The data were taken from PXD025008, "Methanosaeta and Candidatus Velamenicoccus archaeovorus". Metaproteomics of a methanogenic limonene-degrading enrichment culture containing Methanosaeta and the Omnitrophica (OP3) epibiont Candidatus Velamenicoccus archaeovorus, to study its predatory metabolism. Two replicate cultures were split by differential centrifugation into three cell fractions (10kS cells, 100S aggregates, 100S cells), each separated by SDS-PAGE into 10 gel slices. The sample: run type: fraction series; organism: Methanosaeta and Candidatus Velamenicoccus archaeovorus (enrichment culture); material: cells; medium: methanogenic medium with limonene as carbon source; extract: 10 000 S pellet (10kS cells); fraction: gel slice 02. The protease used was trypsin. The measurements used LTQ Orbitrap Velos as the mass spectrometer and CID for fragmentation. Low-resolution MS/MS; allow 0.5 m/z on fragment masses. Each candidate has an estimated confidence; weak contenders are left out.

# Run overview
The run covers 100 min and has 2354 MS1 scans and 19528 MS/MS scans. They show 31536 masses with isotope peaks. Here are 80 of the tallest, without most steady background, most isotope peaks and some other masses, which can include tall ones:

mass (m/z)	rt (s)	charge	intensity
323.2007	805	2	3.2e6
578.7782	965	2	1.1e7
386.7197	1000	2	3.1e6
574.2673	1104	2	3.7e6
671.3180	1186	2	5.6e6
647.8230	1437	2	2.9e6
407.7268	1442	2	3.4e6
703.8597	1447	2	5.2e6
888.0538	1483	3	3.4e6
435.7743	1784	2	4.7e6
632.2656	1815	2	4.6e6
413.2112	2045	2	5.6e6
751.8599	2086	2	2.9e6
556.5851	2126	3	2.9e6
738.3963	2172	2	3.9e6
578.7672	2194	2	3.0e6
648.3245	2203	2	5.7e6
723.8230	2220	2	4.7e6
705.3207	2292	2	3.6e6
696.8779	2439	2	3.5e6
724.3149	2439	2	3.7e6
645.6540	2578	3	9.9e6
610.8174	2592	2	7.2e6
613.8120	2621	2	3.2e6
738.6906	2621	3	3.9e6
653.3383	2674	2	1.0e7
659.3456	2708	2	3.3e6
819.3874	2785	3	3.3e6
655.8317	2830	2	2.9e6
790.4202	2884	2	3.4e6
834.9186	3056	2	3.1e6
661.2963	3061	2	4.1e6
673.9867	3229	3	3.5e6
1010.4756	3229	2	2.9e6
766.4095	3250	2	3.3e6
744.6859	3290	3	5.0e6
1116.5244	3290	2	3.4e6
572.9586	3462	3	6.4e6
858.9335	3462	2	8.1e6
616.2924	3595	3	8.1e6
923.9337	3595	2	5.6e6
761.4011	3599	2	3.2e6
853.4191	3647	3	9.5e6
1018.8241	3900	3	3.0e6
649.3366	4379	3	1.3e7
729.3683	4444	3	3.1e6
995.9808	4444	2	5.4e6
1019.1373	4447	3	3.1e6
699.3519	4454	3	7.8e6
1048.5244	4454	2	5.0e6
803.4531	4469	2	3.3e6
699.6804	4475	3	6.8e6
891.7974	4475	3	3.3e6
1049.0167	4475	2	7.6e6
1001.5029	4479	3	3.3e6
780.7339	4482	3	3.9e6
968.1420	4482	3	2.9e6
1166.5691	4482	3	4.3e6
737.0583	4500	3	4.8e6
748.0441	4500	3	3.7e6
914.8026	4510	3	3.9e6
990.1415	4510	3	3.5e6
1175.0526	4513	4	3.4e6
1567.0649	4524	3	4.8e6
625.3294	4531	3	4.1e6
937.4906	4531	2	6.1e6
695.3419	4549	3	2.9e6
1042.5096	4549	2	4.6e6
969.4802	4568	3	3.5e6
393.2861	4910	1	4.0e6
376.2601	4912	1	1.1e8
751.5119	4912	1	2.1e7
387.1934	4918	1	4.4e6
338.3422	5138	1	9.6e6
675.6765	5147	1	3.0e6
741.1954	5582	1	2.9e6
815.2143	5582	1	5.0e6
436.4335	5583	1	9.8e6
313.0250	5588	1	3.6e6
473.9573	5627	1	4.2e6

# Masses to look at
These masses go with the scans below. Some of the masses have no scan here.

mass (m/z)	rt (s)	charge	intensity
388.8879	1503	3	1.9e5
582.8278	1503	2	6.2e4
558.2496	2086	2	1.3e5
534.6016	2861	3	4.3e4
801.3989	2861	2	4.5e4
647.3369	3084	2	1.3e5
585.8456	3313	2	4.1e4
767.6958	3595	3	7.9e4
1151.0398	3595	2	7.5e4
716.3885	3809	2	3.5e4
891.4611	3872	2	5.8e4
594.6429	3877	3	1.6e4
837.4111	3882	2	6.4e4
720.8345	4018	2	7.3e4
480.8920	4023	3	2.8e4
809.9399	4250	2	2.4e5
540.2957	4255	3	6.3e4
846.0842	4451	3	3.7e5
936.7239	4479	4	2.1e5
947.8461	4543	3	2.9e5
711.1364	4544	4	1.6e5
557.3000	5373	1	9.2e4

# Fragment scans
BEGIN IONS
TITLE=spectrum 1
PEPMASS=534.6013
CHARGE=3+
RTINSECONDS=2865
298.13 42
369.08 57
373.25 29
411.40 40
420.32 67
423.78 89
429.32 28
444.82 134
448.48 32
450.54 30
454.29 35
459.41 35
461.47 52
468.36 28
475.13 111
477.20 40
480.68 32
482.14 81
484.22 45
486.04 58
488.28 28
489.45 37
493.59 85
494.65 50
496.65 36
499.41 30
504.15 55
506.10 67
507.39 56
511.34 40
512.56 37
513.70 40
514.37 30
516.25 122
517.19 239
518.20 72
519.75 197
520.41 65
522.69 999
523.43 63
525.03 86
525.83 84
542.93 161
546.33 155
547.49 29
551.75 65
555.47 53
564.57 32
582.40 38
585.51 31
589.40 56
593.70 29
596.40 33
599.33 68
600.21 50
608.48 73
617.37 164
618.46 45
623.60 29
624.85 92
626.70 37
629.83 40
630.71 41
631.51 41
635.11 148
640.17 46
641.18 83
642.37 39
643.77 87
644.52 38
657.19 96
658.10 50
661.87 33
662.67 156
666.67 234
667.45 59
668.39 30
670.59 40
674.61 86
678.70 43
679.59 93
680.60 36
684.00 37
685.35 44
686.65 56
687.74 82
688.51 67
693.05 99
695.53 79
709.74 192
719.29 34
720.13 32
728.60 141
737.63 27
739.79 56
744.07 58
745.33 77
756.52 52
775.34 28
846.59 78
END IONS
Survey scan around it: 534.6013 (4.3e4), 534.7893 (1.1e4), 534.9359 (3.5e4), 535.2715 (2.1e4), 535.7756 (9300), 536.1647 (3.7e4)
Labelled peaks:
- y4, 475.13
- y5 +A, 546.33
- y6 +A, 617.37
- y7 +Q, 745.33
- y8 2+ +T, 423.78
- y13 2+, 643.77
- b6, 685.35
- b9 2+ +ATQ, 493.59
- b13 2+, 693.05
- b10-H2O 2+, 519.75
- y5 iso1, 547.49
- y6 iso1, 618.46
Possible identities:
  EWALNAATQAAQEAK (confident)

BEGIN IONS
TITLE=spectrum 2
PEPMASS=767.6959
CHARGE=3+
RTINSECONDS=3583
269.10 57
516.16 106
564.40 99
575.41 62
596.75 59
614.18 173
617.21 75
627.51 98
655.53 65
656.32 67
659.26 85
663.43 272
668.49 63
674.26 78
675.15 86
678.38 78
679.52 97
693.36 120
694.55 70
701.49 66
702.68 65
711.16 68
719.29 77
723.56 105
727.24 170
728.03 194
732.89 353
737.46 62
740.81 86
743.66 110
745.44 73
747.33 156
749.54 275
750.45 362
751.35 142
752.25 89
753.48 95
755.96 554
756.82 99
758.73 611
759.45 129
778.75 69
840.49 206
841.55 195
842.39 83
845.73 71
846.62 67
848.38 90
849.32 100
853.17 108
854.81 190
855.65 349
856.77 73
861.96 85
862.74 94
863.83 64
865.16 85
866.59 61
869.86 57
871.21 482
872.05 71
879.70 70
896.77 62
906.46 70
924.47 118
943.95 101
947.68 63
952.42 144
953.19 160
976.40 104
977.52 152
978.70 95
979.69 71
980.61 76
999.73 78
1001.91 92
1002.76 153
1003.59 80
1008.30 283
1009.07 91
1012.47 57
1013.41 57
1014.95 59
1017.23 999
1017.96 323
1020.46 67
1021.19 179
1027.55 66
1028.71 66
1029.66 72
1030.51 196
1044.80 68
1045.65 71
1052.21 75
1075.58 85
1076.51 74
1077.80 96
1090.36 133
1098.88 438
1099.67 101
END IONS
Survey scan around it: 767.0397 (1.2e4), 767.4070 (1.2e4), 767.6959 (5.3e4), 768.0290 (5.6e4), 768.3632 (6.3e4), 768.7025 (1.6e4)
Labelled peaks:
- y2 +YS, 269.10
- y5 +WYE, 747.33
- y6 +T, 848.38
- y7 +Q, 976.40
- y8 +V, 1075.58
- y14 2+, 865.16
- b9, 1030.51
- b10 2+ +P, 564.40
- b11 2+ +V, 614.18
- b12 2+ +V, 663.43
- b15 2+ +QTW, 871.21
- b16 2+ +Y, 952.42
- b17 2+ +E, 1017.23
- b18 2+ +Y, 1098.88
- y8 iso1, 1076.51
Possible identities:
  MVENVAKEEPVVQTWYEYS (confident)

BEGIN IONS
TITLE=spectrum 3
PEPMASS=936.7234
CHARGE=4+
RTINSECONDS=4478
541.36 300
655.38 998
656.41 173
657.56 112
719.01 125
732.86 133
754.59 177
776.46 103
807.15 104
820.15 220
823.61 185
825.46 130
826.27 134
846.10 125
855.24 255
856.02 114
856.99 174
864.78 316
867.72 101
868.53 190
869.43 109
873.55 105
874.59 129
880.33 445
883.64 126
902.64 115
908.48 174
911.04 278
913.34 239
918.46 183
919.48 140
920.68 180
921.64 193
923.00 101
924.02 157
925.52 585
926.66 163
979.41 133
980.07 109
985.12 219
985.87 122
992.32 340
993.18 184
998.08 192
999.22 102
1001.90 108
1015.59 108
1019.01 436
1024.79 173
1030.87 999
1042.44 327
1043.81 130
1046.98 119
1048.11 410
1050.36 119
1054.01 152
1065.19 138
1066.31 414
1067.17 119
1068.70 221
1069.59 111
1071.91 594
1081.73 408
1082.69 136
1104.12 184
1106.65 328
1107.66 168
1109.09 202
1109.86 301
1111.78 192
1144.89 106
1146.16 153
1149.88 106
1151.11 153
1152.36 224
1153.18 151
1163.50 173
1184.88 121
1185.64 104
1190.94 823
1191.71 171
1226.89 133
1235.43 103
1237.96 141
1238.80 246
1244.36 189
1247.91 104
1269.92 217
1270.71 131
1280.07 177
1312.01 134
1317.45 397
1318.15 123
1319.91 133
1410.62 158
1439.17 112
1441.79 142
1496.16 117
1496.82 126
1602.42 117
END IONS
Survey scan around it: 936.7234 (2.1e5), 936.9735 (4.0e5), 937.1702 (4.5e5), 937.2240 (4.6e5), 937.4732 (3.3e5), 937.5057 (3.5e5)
Labelled peaks:
- y5, 541.36
- y6 +N, 655.38
- y7 +V, 754.59
- y8 +N, 868.53
- y9 +G, 925.52
- y10 +W, 1111.78
- y18 2+, 1046.98
- y20 2+ +PL, 1152.36
- y23 2+ +YGD, 1319.91
- y27 3+, 1019.01
- y29 3+ +AS, 1071.91
- b11, 1106.65
- b14 +YGD, 1441.79
- b24 2+, 1317.45
- b29 2+, 1602.42
- y23 3+ or y15 2+, 880.33
- y28 3+ or b20-H2O 2+, 1048.11
- y6 iso1, 656.41
- y8 iso1, 869.43
- y9 iso1, 926.66
- b11 iso1, 1107.66
Possible identities:
  ASFLLASTSEVYGDPLVHPQIEDYWGNVNPIGVR (confident)

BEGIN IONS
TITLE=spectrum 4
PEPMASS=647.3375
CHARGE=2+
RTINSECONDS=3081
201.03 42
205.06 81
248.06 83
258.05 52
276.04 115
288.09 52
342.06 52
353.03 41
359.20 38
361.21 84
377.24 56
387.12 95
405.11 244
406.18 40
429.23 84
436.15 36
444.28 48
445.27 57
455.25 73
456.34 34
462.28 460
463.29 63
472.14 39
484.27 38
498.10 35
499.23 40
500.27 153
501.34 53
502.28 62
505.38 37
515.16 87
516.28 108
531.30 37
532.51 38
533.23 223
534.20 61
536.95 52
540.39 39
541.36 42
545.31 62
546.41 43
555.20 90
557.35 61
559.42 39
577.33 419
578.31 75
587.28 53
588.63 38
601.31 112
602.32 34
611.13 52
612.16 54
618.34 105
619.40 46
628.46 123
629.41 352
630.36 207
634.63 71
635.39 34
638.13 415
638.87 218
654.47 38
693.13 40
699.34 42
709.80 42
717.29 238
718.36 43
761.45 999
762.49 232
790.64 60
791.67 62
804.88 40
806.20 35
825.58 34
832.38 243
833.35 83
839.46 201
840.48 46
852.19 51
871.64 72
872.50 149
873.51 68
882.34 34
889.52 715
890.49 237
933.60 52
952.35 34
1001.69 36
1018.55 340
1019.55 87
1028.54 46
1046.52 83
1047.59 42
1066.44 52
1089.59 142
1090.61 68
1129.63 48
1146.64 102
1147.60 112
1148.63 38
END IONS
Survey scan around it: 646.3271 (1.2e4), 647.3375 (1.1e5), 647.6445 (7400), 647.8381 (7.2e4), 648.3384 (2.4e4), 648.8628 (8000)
Labelled peaks:
- y3 +LTK, 361.21
- y4 +T, 462.28
- y5 +D, 577.33
- y7 +IA, 761.45
- y8 +Q, 889.52
- y9 +E, 1018.55
- y10 +A, 1089.59
- y11 +G, 1146.64
- b2 +FG, 205.06
- b3 +A, 276.04
- b4 +E, 405.11
- b5 +Q, 533.23
- b7 +IA, 717.29
- b8 +D, 832.38
- b10 +TL, 1046.52
- b11 +T, 1147.60
- y4-H2O, 444.28
- y8-NH3, 872.50
- b3-H2O, 258.05
- b4-H2O, 387.12
- b5-H2O, 515.16
- b5-NH3, 516.28
- b7-H2O, 699.34
- b10-H2O, 1028.54
- a4, 377.24
- a6, 618.34
- a3 or y2, 248.06
- prec-H2O 2+, 638.13
- b4 iso1, 406.18
- y4 iso1, 463.29
- b5 iso1, 534.20
- y5 iso1, 578.31
- b7 iso1, 718.36
- y7 iso1, 762.49
- b8 iso1, 833.35
- y8-NH3 iso1, 873.51
- y8 iso1, 890.49
- y9 iso1, 1019.55
- b10 iso1, 1047.59
- y10 iso1, 1090.61
- b11 iso1, 1148.63
Possible identities:
  FGAEQIADTLTK (confident)

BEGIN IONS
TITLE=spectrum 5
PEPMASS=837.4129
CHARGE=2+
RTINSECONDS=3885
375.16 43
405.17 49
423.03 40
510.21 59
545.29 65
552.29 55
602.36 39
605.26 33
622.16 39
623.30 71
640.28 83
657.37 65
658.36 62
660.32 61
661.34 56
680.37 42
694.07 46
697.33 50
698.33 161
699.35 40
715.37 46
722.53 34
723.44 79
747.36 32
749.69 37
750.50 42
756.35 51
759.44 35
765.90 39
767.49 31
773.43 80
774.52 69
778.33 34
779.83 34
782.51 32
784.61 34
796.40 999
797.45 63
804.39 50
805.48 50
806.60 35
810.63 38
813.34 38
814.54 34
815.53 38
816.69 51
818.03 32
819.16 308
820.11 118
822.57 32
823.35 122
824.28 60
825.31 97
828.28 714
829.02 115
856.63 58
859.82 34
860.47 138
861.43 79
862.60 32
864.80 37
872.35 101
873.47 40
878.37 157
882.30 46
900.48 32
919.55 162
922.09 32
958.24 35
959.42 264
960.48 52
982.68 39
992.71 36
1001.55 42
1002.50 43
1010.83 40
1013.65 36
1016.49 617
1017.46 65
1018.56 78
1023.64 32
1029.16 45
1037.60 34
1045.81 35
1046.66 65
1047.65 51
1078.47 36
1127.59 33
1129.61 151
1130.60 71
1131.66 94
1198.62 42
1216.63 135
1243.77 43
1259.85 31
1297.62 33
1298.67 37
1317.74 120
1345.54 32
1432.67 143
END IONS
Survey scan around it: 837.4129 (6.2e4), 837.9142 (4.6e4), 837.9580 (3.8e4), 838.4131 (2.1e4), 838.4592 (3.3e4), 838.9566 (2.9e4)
Labelled peaks:
- y3 +TER, 405.17
- y4 +F, 552.29
- y5 +F, 699.35
- y6 +P, 796.40
- y7 +Y, 959.42
- y8 +G, 1016.49
- y9 +L, 1129.61
- y10 +S, 1216.63
- y12 +SE, 1432.67
- b5, 545.29
- b6 +L, 658.36
- b7 +G, 715.37
- b8 +Y, 878.37
- y10-H2O, 1198.62
- b6-H2O, 640.28
- b7-H2O, 697.33
- b7-NH3, 698.33
- b8-H2O, 860.47
- prec-H2O 2+, 828.28
- y6 iso1, 797.45
- y7 iso1, 960.48
- y8 iso1, 1017.46
- y9 iso1, 1130.60
Possible identities:
  QLSESLGYPFFTER (confident)

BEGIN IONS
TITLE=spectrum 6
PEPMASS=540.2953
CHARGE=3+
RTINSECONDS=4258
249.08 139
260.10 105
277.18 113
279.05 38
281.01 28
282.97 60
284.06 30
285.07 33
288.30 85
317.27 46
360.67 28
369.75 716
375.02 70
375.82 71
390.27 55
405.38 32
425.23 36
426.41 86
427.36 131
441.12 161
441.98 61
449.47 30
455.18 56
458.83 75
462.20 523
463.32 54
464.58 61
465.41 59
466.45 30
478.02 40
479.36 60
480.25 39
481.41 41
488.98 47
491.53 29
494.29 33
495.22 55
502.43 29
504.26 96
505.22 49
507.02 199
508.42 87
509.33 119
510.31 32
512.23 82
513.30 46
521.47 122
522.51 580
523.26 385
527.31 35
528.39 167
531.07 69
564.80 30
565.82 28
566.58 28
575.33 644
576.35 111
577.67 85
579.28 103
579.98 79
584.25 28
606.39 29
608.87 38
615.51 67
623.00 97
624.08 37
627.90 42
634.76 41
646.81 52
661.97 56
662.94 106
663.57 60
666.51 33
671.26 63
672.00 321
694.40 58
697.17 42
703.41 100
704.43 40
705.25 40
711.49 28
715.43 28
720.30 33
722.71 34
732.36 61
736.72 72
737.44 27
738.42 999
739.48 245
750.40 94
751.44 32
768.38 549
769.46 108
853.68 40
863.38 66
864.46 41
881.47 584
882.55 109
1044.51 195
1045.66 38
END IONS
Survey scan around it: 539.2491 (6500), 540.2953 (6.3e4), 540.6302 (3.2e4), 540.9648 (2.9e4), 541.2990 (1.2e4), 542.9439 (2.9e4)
Labelled peaks:
- y2 +IK, 260.10
- y4 +SD, 462.20
- y5 +I, 575.33
- y5 2+, 288.30
- y6 +Y, 738.42
- y6 2+, 369.75
- y7 2+ +I, 426.41
- y12 2+, 672.00
- b2 +YL, 277.18
- b3 +L, 390.27
- b7, 768.38
- b8 +I, 881.47
- b8 2+, 441.12
- b9 +Y, 1044.51
- b9 2+, 522.51
- b10 2+ +I, 579.28
- b11 2+ +S, 623.00
- y12-H2O 2+, 662.94
- b7-H2O, 750.40
- a2, 249.08
- a4, 509.33
- y4 iso1, 463.32
- y5 iso1, 576.35
- y6 iso1, 739.48
- b7-H2O iso1, 751.44
- b7 iso1, 769.46
- b8 iso1, 882.55
- b9 iso1, 1045.66
Possible identities:
  YLLFSSGIYISDIK (confident)

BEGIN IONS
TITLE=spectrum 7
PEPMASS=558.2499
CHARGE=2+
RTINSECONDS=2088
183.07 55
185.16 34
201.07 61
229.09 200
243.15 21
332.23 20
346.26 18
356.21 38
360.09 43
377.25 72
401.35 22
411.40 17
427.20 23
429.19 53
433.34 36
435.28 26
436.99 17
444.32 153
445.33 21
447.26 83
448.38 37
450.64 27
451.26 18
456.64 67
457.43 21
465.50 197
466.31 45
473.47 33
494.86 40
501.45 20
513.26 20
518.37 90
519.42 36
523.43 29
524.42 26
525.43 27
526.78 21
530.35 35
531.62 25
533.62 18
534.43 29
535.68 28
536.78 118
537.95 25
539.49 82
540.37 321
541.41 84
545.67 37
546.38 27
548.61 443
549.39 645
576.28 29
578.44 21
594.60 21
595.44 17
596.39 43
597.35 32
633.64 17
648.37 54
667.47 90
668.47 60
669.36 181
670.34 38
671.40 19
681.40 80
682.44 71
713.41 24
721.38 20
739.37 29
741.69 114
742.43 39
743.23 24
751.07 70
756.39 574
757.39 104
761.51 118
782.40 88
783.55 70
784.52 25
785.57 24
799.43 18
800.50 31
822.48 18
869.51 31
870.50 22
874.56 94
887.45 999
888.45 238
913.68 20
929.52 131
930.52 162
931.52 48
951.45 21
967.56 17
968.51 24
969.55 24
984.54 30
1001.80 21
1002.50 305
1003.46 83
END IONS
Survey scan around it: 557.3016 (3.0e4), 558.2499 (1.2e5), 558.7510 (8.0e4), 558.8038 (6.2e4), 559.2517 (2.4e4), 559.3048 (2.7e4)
Labelled peaks:
- y3 +TEK, 377.25
- y4 +Y, 540.37
- y5 +E, 669.36
- y6 +S, 756.39
- y7 +M, 887.45
- y7 2+, 444.32
- y8 +D, 1002.50
- b2 +ID, 229.09
- b4 +MS, 447.26
- b5 +E, 576.28
- b8 +YTE, 969.55
- y7-H2O, 869.51
- y8-H2O, 984.54
- b4-H2O, 429.19
- b6-H2O, 721.38
- b8-H2O, 951.45
- a3, 332.23
- prec-H2O 2+, 549.39
- y4 iso1, 541.41
- y5 iso1, 670.34
- y6 iso1, 757.39
- y7 iso1, 888.45
- y8 iso1, 1003.46
Possible identities:
  IDMSEYTEK (confident)

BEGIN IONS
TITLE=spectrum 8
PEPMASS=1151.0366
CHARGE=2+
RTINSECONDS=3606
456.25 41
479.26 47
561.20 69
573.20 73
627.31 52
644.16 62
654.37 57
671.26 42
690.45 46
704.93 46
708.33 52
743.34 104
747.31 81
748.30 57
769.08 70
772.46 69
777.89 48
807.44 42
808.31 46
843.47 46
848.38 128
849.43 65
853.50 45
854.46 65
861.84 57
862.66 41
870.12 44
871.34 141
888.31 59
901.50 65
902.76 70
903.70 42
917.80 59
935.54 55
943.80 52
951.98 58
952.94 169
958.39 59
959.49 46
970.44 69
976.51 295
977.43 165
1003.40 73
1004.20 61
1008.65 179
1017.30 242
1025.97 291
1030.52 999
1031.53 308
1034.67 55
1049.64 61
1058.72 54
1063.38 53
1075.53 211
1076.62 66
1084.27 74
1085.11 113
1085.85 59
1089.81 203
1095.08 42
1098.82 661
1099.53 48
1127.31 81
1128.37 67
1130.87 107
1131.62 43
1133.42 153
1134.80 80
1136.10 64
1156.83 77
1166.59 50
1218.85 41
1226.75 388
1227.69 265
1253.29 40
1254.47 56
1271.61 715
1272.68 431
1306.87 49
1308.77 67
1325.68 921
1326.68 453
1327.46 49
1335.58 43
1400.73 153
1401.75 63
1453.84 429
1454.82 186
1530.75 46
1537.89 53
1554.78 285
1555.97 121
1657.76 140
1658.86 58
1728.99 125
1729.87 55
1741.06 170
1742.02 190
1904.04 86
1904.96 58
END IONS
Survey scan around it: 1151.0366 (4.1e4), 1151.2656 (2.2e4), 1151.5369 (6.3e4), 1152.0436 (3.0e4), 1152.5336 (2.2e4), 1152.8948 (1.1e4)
The same neutral mass as scan 2, in a different charge state and at about the same time. Recurring here: scan 2's b9, b17 2+, b18 2+, y5, y6, y7 and y8.
Labelled peaks:
- y4, 561.20
- y5 +W, 747.31
- y6 +T, 848.38
- y7 +Q, 976.51
- y8 +V, 1075.53
- y10 +PV, 1271.61
- y11 +E, 1400.73
- y13 +KE, 1657.76
- y14 +A, 1728.99
- b5, 573.20
- b7 +AK, 772.46
- b8 +E, 901.50
- b9 +E, 1030.52
- b11 +PV, 1226.75
- b12 +V, 1325.68
- b13 +Q, 1453.84
- b14 +T, 1554.78
- b15 +W, 1741.06
- b16 +Y, 1904.04
- b17 2+ +E, 1017.30
- b18 2+ +Y, 1098.82
- y7-H2O, 958.39
- b4-H2O, 456.25
- b6-NH3, 627.31
- b12-NH3, 1308.77
- b14-NH3, 1537.89
- y6 iso1, 849.43
- y7 iso1, 977.43
- b9 iso1, 1031.53
- y8 iso1, 1076.62
- b11 iso1, 1227.69
- y10 iso1, 1272.68
- b12 iso1, 1326.68
- y11 iso1, 1401.75
- b13 iso1, 1454.82
- b14 iso1, 1555.97
- y13 iso1, 1658.86
- y14 iso1, 1729.87
- b15 iso1, 1742.02
- b16 iso1, 1904.96
Possible identities:
  MVENVAKEEPVVQTWYEYS (confident)

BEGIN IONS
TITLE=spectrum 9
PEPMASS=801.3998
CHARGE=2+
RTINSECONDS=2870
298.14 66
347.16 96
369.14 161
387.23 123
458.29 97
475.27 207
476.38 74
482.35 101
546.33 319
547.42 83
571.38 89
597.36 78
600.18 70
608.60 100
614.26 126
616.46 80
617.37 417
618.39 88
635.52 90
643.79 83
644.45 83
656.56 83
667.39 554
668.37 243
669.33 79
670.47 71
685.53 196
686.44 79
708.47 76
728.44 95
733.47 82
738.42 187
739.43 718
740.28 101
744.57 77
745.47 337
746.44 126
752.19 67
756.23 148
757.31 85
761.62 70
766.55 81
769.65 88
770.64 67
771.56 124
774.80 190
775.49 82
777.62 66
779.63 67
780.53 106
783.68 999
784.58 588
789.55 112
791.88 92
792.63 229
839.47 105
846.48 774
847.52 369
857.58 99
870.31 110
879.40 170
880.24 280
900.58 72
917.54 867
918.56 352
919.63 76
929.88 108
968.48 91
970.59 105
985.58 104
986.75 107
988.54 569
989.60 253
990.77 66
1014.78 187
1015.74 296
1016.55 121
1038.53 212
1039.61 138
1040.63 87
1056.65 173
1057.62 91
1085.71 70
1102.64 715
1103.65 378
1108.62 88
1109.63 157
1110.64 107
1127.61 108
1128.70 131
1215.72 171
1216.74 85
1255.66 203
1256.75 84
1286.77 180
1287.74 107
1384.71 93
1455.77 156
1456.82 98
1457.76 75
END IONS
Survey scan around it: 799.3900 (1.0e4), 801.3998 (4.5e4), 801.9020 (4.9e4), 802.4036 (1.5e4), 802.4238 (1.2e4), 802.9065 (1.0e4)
Same neutral mass as scan 1, at another charge and at about the same time. The peaks in common include that scan's b6, y4, y5, y6 and y7.
Labelled peaks:
- y3 +EAK, 347.16
- y4 +Q, 475.27
- y5 +A, 546.33
- y6 +A, 617.37
- y7 +Q, 745.47
- y8 +T, 846.48
- y9 +A, 917.54
- y10 +A, 988.54
- y11 +N, 1102.64
- y12 +L, 1215.72
- y12 2+, 608.60
- y13 +A, 1286.77
- b3 +EWA, 387.23
- b5 +LN, 614.26
- b6 +A, 685.53
- b8 +AT, 857.58
- b9 +Q, 985.58
- b10 +A, 1056.65
- b11 +A, 1127.61
- b12 +Q, 1255.66
- b13 +E, 1384.71
- b14 +A, 1455.77
- y4-NH3, 458.29
- y9-NH3, 900.58
- y10-H2O, 970.59
- y11-NH3, 1085.71
- b2-H2O, 298.14
- b3-H2O, 369.14
- b4-H2O, 482.35
- b5-NH3, 597.36
- b6-H2O, 667.39
- b7-H2O, 738.42
- b7-NH3, 739.43
- b8-H2O, 839.47
- b9-NH3, 968.48
- b10-H2O, 1038.53
- b11-H2O, 1109.63
- prec-H2O 2+, 792.63
- y4 iso1, 476.38
- y5 iso1, 547.42
- y6 iso1, 618.39
- b6 iso1, 686.44
- b7-NH3 iso1, 740.28
- y7 iso1, 746.44
- y8 iso1, 847.52
- y9 iso1, 918.56
- y10 iso1, 989.60
- b10-H2O iso1, 1039.61
- b10 iso1, 1057.62
- y11 iso1, 1103.65
- b11-H2O iso1, 1110.64
- y12 iso1, 1216.74
- b12 iso1, 1256.75
- y13 iso1, 1287.74
- b14 iso1, 1456.82
Possible identities:
  EWALNAATQAAQEAK (confident)

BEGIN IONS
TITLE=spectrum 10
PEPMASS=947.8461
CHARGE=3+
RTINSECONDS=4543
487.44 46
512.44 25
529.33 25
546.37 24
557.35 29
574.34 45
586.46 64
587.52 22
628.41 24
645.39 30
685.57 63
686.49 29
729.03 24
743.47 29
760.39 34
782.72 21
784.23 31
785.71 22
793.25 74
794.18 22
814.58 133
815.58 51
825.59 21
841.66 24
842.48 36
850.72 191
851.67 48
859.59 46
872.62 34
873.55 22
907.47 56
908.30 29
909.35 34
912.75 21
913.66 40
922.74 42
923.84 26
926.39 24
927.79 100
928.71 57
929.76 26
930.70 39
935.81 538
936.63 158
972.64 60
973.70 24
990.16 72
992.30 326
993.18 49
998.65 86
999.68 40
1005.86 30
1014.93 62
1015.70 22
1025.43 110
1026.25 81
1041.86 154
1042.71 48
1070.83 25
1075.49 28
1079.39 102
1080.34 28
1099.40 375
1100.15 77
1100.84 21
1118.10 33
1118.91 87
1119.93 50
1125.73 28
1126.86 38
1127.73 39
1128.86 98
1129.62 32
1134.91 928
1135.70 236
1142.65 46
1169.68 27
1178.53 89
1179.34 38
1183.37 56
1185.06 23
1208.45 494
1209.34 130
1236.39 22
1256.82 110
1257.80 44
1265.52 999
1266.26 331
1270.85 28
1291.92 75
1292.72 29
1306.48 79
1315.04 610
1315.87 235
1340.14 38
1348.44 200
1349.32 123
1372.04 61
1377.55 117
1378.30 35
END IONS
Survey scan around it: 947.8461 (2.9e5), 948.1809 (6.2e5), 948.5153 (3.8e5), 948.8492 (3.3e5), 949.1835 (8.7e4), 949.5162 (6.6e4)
Labelled peaks:
- y4, 487.44
- y5 +V, 586.46
- y6 +V, 685.57
- y7 +E, 814.58
- y8 +I, 927.79
- y9 +A, 998.65
- y10 +E, 1127.73
- y11 +E, 1256.82
- y15 2+, 850.72
- y17 2+ +GI, 935.81
- y18 2+ +L, 992.30
- y19 2+ +V, 1041.86
- y20 2+ +D, 1099.40
- y21 2+ +A, 1134.91
- y22 2+ +F, 1208.45
- y23 2+ +N, 1265.52
- y24 2+ +V, 1315.04
- b5, 574.34
- b6 +A, 645.39
- b7 +D, 760.39
- b8 +V, 859.59
- b9 +L, 972.64
- b11 +GI, 1142.65
- b20 2+, 1079.39
- b21 2+ +V, 1128.86
- b22 2+ +V, 1178.53
- b25 2+ +NLL, 1348.44
- y5 iso1, 587.52
- y6 iso1, 686.49
- y7 iso1, 815.58
- y8 iso1, 928.71
- b9 iso1, 973.70
- y9 iso1, 999.68
Possible identities:
  VNVNFADVLGIDEAKEEAIEVVNLLK (confident)

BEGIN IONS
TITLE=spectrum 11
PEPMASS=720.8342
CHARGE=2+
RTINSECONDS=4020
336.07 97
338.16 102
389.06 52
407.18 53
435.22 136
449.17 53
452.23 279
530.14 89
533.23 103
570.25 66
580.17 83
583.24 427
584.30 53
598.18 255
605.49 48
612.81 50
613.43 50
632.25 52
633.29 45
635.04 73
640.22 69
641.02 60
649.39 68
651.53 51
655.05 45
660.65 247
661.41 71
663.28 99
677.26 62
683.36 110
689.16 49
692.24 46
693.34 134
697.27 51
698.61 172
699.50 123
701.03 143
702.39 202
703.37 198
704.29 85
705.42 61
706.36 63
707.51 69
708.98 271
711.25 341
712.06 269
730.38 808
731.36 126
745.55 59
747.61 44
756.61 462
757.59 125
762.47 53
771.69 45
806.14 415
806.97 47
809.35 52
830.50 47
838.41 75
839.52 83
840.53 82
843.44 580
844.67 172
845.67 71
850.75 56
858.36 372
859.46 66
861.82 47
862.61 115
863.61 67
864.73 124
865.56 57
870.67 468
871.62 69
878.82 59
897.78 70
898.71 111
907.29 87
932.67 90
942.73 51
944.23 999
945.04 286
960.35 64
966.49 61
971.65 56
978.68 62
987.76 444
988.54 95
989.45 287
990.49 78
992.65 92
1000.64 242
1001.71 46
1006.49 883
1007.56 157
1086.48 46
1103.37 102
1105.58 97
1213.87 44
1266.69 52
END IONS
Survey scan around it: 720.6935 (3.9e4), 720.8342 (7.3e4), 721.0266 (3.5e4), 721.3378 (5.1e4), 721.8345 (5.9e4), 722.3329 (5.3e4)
Labelled peaks:
- y2 +YR, 338.16
- y3 +N, 452.23
- y4 +M, 583.24
- y5 +F, 730.38
- y6 +L, 843.44
- y7 +Y, 1006.49
- y8 +V, 1105.58
- b3 +GDY, 336.07
- b4 +V, 435.22
- b5 +Y, 598.18
- b6 +L, 711.25
- b7 +F, 858.36
- b8 +M, 989.45
- b9 +N, 1103.37
- b10 +Y, 1266.69
- b5-H2O, 580.17
- b6-H2O, 693.34
- b9-NH3, 1086.48
- a4, 407.18
- a5, 570.25
- a6 or y10-H2O 2+, 683.36
- y4 iso1, 584.30
- y5 iso1, 731.36
- b7 iso1, 859.46
- b8 iso1, 990.49
- y7 iso1, 1007.56
Possible identities:
  GDYVYLFMNYR (confident)

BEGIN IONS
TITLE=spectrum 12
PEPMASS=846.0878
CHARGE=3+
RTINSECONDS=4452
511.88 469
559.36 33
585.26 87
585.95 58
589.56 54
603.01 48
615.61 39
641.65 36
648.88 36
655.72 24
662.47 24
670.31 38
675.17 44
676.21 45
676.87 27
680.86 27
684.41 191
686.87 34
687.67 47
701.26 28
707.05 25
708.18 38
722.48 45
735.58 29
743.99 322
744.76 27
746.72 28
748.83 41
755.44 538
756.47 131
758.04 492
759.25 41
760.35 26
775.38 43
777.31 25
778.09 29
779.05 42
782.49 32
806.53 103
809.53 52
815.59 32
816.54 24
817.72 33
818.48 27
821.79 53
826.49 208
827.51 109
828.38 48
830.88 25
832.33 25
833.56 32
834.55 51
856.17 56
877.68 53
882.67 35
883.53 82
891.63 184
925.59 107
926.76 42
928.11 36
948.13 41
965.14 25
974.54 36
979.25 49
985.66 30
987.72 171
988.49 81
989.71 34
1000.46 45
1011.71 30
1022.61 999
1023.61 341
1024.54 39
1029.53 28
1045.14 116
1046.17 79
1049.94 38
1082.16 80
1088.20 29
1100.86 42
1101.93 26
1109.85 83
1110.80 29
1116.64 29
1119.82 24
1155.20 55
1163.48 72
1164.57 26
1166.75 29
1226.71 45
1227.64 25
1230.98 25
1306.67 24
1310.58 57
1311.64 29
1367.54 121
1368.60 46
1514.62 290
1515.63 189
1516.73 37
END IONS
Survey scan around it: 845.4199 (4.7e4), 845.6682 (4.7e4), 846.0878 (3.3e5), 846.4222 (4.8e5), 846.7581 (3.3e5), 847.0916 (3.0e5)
Labelled peaks:
- y5, 559.36
- y7 +PV, 755.44
- y8 +A, 826.49
- y9 +V, 925.59
- y10 +P, 1022.61
- y10 2+, 511.88
- y11 2+ +F, 585.26
- y12 +G, 1226.71
- b9, 1000.46
- b10 +Y, 1163.48
- b11 +F, 1310.58
- b12 +G, 1367.54
- b12 2+, 684.41
- b13 +F, 1514.62
- b13 2+, 758.04
- b14 2+ +P, 806.53
- b16 2+ +VA, 891.63
- y7 iso1, 756.47
- y8 iso1, 827.51
- y9 iso1, 926.76
- y10 iso1, 1023.61
- b10 iso1, 1164.57
- y12 iso1, 1227.64
- b11 iso1, 1311.64
- b12 iso1, 1368.60
- b13 iso1, 1515.63
Possible identities:
  YAADIHDDVYFGFPVAPVLAAER (confident)

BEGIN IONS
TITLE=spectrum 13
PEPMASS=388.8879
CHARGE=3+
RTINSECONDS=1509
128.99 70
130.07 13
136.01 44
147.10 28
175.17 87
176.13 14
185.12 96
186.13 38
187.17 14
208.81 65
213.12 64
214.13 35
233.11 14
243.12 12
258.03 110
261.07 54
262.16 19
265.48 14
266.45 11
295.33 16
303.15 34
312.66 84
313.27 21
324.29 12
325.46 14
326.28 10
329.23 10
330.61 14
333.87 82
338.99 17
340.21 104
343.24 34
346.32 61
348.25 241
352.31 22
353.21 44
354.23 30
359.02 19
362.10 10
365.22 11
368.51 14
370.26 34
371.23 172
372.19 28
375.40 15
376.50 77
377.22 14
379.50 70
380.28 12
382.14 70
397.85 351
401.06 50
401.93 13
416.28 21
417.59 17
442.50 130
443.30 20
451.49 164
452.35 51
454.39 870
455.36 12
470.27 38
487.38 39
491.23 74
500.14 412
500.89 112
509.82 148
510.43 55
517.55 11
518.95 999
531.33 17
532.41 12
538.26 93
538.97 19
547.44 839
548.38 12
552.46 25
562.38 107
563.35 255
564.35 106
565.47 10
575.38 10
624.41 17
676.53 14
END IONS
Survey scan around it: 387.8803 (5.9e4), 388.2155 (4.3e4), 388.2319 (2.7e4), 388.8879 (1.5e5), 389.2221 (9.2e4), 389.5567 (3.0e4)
Labelled peaks:
- y1 +R, 175.17
- y2 +Q, 303.15
- y3 +I, 416.28
- y4 +A, 487.38
- y5 2+ +H, 312.66
- y6 2+ +A, 348.25
- y7 2+ +V, 397.85
- y8 2+ +I, 454.39
- y9 2+ +E, 518.95
- y10 2+ +G, 547.44
- b2 +AG, 128.99
- b3 +E, 258.03
- b4 +I, 371.23
- y9-H2O 2+, 509.82
- y10-H2O 2+, 538.26
- b4-H2O, 353.21
- b4 iso1, 372.19
Possible identities:
  AGEIVAHAIQR (confident)

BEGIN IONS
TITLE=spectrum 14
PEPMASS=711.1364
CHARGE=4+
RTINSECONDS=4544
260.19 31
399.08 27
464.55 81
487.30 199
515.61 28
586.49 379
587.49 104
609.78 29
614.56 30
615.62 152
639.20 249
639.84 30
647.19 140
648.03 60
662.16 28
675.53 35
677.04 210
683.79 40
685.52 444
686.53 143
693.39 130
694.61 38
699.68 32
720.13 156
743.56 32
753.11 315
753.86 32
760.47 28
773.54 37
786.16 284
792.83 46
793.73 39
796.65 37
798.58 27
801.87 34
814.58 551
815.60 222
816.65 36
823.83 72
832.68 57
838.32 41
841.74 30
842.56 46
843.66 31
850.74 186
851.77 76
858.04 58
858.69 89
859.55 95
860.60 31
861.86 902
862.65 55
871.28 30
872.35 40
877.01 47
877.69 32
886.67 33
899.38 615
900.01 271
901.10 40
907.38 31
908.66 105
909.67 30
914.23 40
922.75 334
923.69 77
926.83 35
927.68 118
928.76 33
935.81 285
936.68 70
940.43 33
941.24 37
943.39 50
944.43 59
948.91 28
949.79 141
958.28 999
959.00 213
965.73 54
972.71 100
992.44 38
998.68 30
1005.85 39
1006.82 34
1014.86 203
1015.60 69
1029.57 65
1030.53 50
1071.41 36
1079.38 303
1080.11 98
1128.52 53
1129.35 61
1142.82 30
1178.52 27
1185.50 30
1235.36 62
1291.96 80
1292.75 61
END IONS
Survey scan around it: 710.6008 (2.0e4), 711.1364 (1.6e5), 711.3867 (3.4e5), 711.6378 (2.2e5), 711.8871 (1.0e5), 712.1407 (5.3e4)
Same neutral mass as scan 10, at another charge and at about the same time. The peaks in common include that scan's y4, y5, y6, y7, y8, y9, y15 2+ and y17 2+.
Labelled peaks:
- y2 +LK, 260.19
- y4 +NL, 487.30
- y5 +V, 586.49
- y6 +V, 685.52
- y7 +E, 814.58
- y8 +I, 927.68
- y8 2+, 464.55
- y9 +A, 998.68
- y15 2+, 850.74
- y17 2+ +GI, 935.81
- b7, 760.47
- b8 +V, 859.55
- b9 +L, 972.71
- b10 +G, 1029.57
- b11 +I, 1142.82
- b16 2+, 858.04
- b17 2+ +E, 922.75
- b18 2+ +A, 958.28
- b19 2+ +I, 1014.86
- b20 2+ +E, 1079.38
- b23 2+ +VVN, 1235.36
- b24 2+ +L, 1291.96
- y5 iso1, 587.49
- y6 iso1, 686.53
- y7 iso1, 815.60
- b8 iso1, 860.60
- y8 iso1, 928.76
- b10 iso1, 1030.53
Possible identities:
  VNVNFADVLGIDEAKEEAIEVVNLLK (confident)

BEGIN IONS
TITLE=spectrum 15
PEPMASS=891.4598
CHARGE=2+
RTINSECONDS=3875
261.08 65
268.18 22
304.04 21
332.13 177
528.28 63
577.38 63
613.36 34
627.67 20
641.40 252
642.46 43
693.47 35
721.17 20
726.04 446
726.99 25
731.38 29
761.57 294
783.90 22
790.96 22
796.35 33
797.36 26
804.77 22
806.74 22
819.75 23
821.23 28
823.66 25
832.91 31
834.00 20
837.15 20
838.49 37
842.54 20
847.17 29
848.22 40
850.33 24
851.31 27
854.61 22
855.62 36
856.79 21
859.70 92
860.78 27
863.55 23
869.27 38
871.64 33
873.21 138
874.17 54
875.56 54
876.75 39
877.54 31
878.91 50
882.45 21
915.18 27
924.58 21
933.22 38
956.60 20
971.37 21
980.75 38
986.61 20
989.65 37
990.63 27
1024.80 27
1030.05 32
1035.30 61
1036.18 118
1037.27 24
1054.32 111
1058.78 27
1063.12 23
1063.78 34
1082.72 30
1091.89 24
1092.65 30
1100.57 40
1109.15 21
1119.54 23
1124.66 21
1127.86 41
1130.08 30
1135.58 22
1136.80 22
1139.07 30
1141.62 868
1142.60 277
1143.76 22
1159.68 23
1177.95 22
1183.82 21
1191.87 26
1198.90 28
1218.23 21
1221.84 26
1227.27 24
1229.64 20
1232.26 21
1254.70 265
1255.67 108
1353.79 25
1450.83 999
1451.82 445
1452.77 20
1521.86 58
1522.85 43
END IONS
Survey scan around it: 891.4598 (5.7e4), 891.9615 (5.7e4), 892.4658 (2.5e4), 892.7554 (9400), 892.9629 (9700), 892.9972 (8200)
Labelled peaks:
- y6, 796.35
- y9 +PFT, 1141.62
- y10 +L, 1254.70
- y11 +V, 1353.79
- y12 +P, 1450.83
- y12 2+, 726.04
- y13 +A, 1521.86
- y13 2+, 761.57
- b2 +M[Oxidation]L, 261.08
- b3 +A, 332.13
- b5 +PV, 528.28
- b6 +L, 641.40
- b9 +PFT, 986.61
- y9-NH3, 1124.66
- a6, 613.36
- b6 iso1, 642.46
- y9 iso1, 1142.60
- y10 iso1, 1255.67
- y12 iso1, 1451.82
- y13 iso1, 1522.85
Possible identities:
  M[Oxidation]LAPVLPFTSEEIYR (fairly confident)

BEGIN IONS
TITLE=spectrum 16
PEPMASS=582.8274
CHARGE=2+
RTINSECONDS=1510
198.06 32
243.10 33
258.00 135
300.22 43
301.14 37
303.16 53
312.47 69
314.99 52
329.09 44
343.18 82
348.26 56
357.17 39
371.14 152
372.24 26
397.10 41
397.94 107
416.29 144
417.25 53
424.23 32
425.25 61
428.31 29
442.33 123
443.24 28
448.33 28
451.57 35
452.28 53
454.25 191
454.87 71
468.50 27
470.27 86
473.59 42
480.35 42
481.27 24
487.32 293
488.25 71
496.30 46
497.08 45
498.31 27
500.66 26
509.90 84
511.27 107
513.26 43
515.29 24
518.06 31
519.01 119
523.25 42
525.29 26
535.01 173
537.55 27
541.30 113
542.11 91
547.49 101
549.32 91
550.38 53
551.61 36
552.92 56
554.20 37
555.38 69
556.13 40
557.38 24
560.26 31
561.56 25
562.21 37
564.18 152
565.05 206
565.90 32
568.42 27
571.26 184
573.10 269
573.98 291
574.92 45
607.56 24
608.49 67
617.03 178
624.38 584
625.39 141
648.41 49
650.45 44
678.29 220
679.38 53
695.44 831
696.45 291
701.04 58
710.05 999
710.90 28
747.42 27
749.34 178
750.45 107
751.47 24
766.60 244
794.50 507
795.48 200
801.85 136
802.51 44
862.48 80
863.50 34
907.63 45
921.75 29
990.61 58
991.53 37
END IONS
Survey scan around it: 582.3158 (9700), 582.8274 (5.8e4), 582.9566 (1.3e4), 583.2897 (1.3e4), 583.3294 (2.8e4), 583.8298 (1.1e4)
The same neutral mass as scan 13, at another charge and at about the same time. The peaks in common include that scan's b4, y2, y3, y4, y7 2+, y8 2+, y9 2+ and y10 2+.
Labelled peaks:
- y2 +QR, 303.16
- y3 +I, 416.29
- y4 +A, 487.32
- y5 +H, 624.38
- y6 +A, 695.44
- y7 +V, 794.50
- y7 2+, 397.94
- y8 +I, 907.63
- y8 2+, 454.25
- y9 2+ +E, 519.01
- y10 2+ +G, 547.49
- b3 +AGE, 258.00
- b4 +I, 371.14
- b5 +V, 470.27
- b6 +A, 541.30
- b7 +H, 678.29
- b8 +A, 749.34
- b9 +I, 862.48
- b10 +Q, 990.61
- b5-H2O, 452.28
- b6-H2O, 523.25
- a4, 343.18
- a5, 442.33
- prec-H2O 2+, 573.98
- b4 iso1, 372.24
- y3 iso1, 417.25
- y4 iso1, 488.25
- y5 iso1, 625.39
- b7 iso1, 679.38
- y6 iso1, 696.45
- b8 iso1, 750.45
- y7 iso1, 795.48
- b9 iso1, 863.50
- b10 iso1, 991.53
Possible identities:
  AGEIVAHAIQR (confident)

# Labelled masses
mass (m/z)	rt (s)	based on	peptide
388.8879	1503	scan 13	AGEIVAHAIQR
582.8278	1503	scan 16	AGEIVAHAIQR
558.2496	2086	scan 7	IDMSEYTEK
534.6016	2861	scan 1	EWALNAATQAAQEAK
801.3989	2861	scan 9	EWALNAATQAAQEAK
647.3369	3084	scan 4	FGAEQIADTLTK
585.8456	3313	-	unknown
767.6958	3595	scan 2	MVENVAKEEPVVQTWYEYS
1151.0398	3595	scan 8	MVENVAKEEPVVQTWYEYS
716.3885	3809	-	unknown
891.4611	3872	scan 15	M[Oxidation]LAPVLPFTSEEIYR
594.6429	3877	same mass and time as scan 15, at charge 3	M[Oxidation]LAPVLPFTSEEIYR
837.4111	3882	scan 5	QLSESLGYPFFTER
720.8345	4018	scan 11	GDYVYLFMNYR
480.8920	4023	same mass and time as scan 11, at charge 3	GDYVYLFMNYR
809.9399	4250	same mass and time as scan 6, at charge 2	YLLFSSGIYISDIK
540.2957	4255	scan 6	YLLFSSGIYISDIK
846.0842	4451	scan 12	YAADIHDDVYFGFPVAPVLAAER
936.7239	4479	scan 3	ASFLLASTSEVYGDPLVHPQIEDYWGNVNPIGVR
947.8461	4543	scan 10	VNVNFADVLGIDEAKEEAIEVVNLLK
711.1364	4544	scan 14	VNVNFADVLGIDEAKEEAIEVVNLLK
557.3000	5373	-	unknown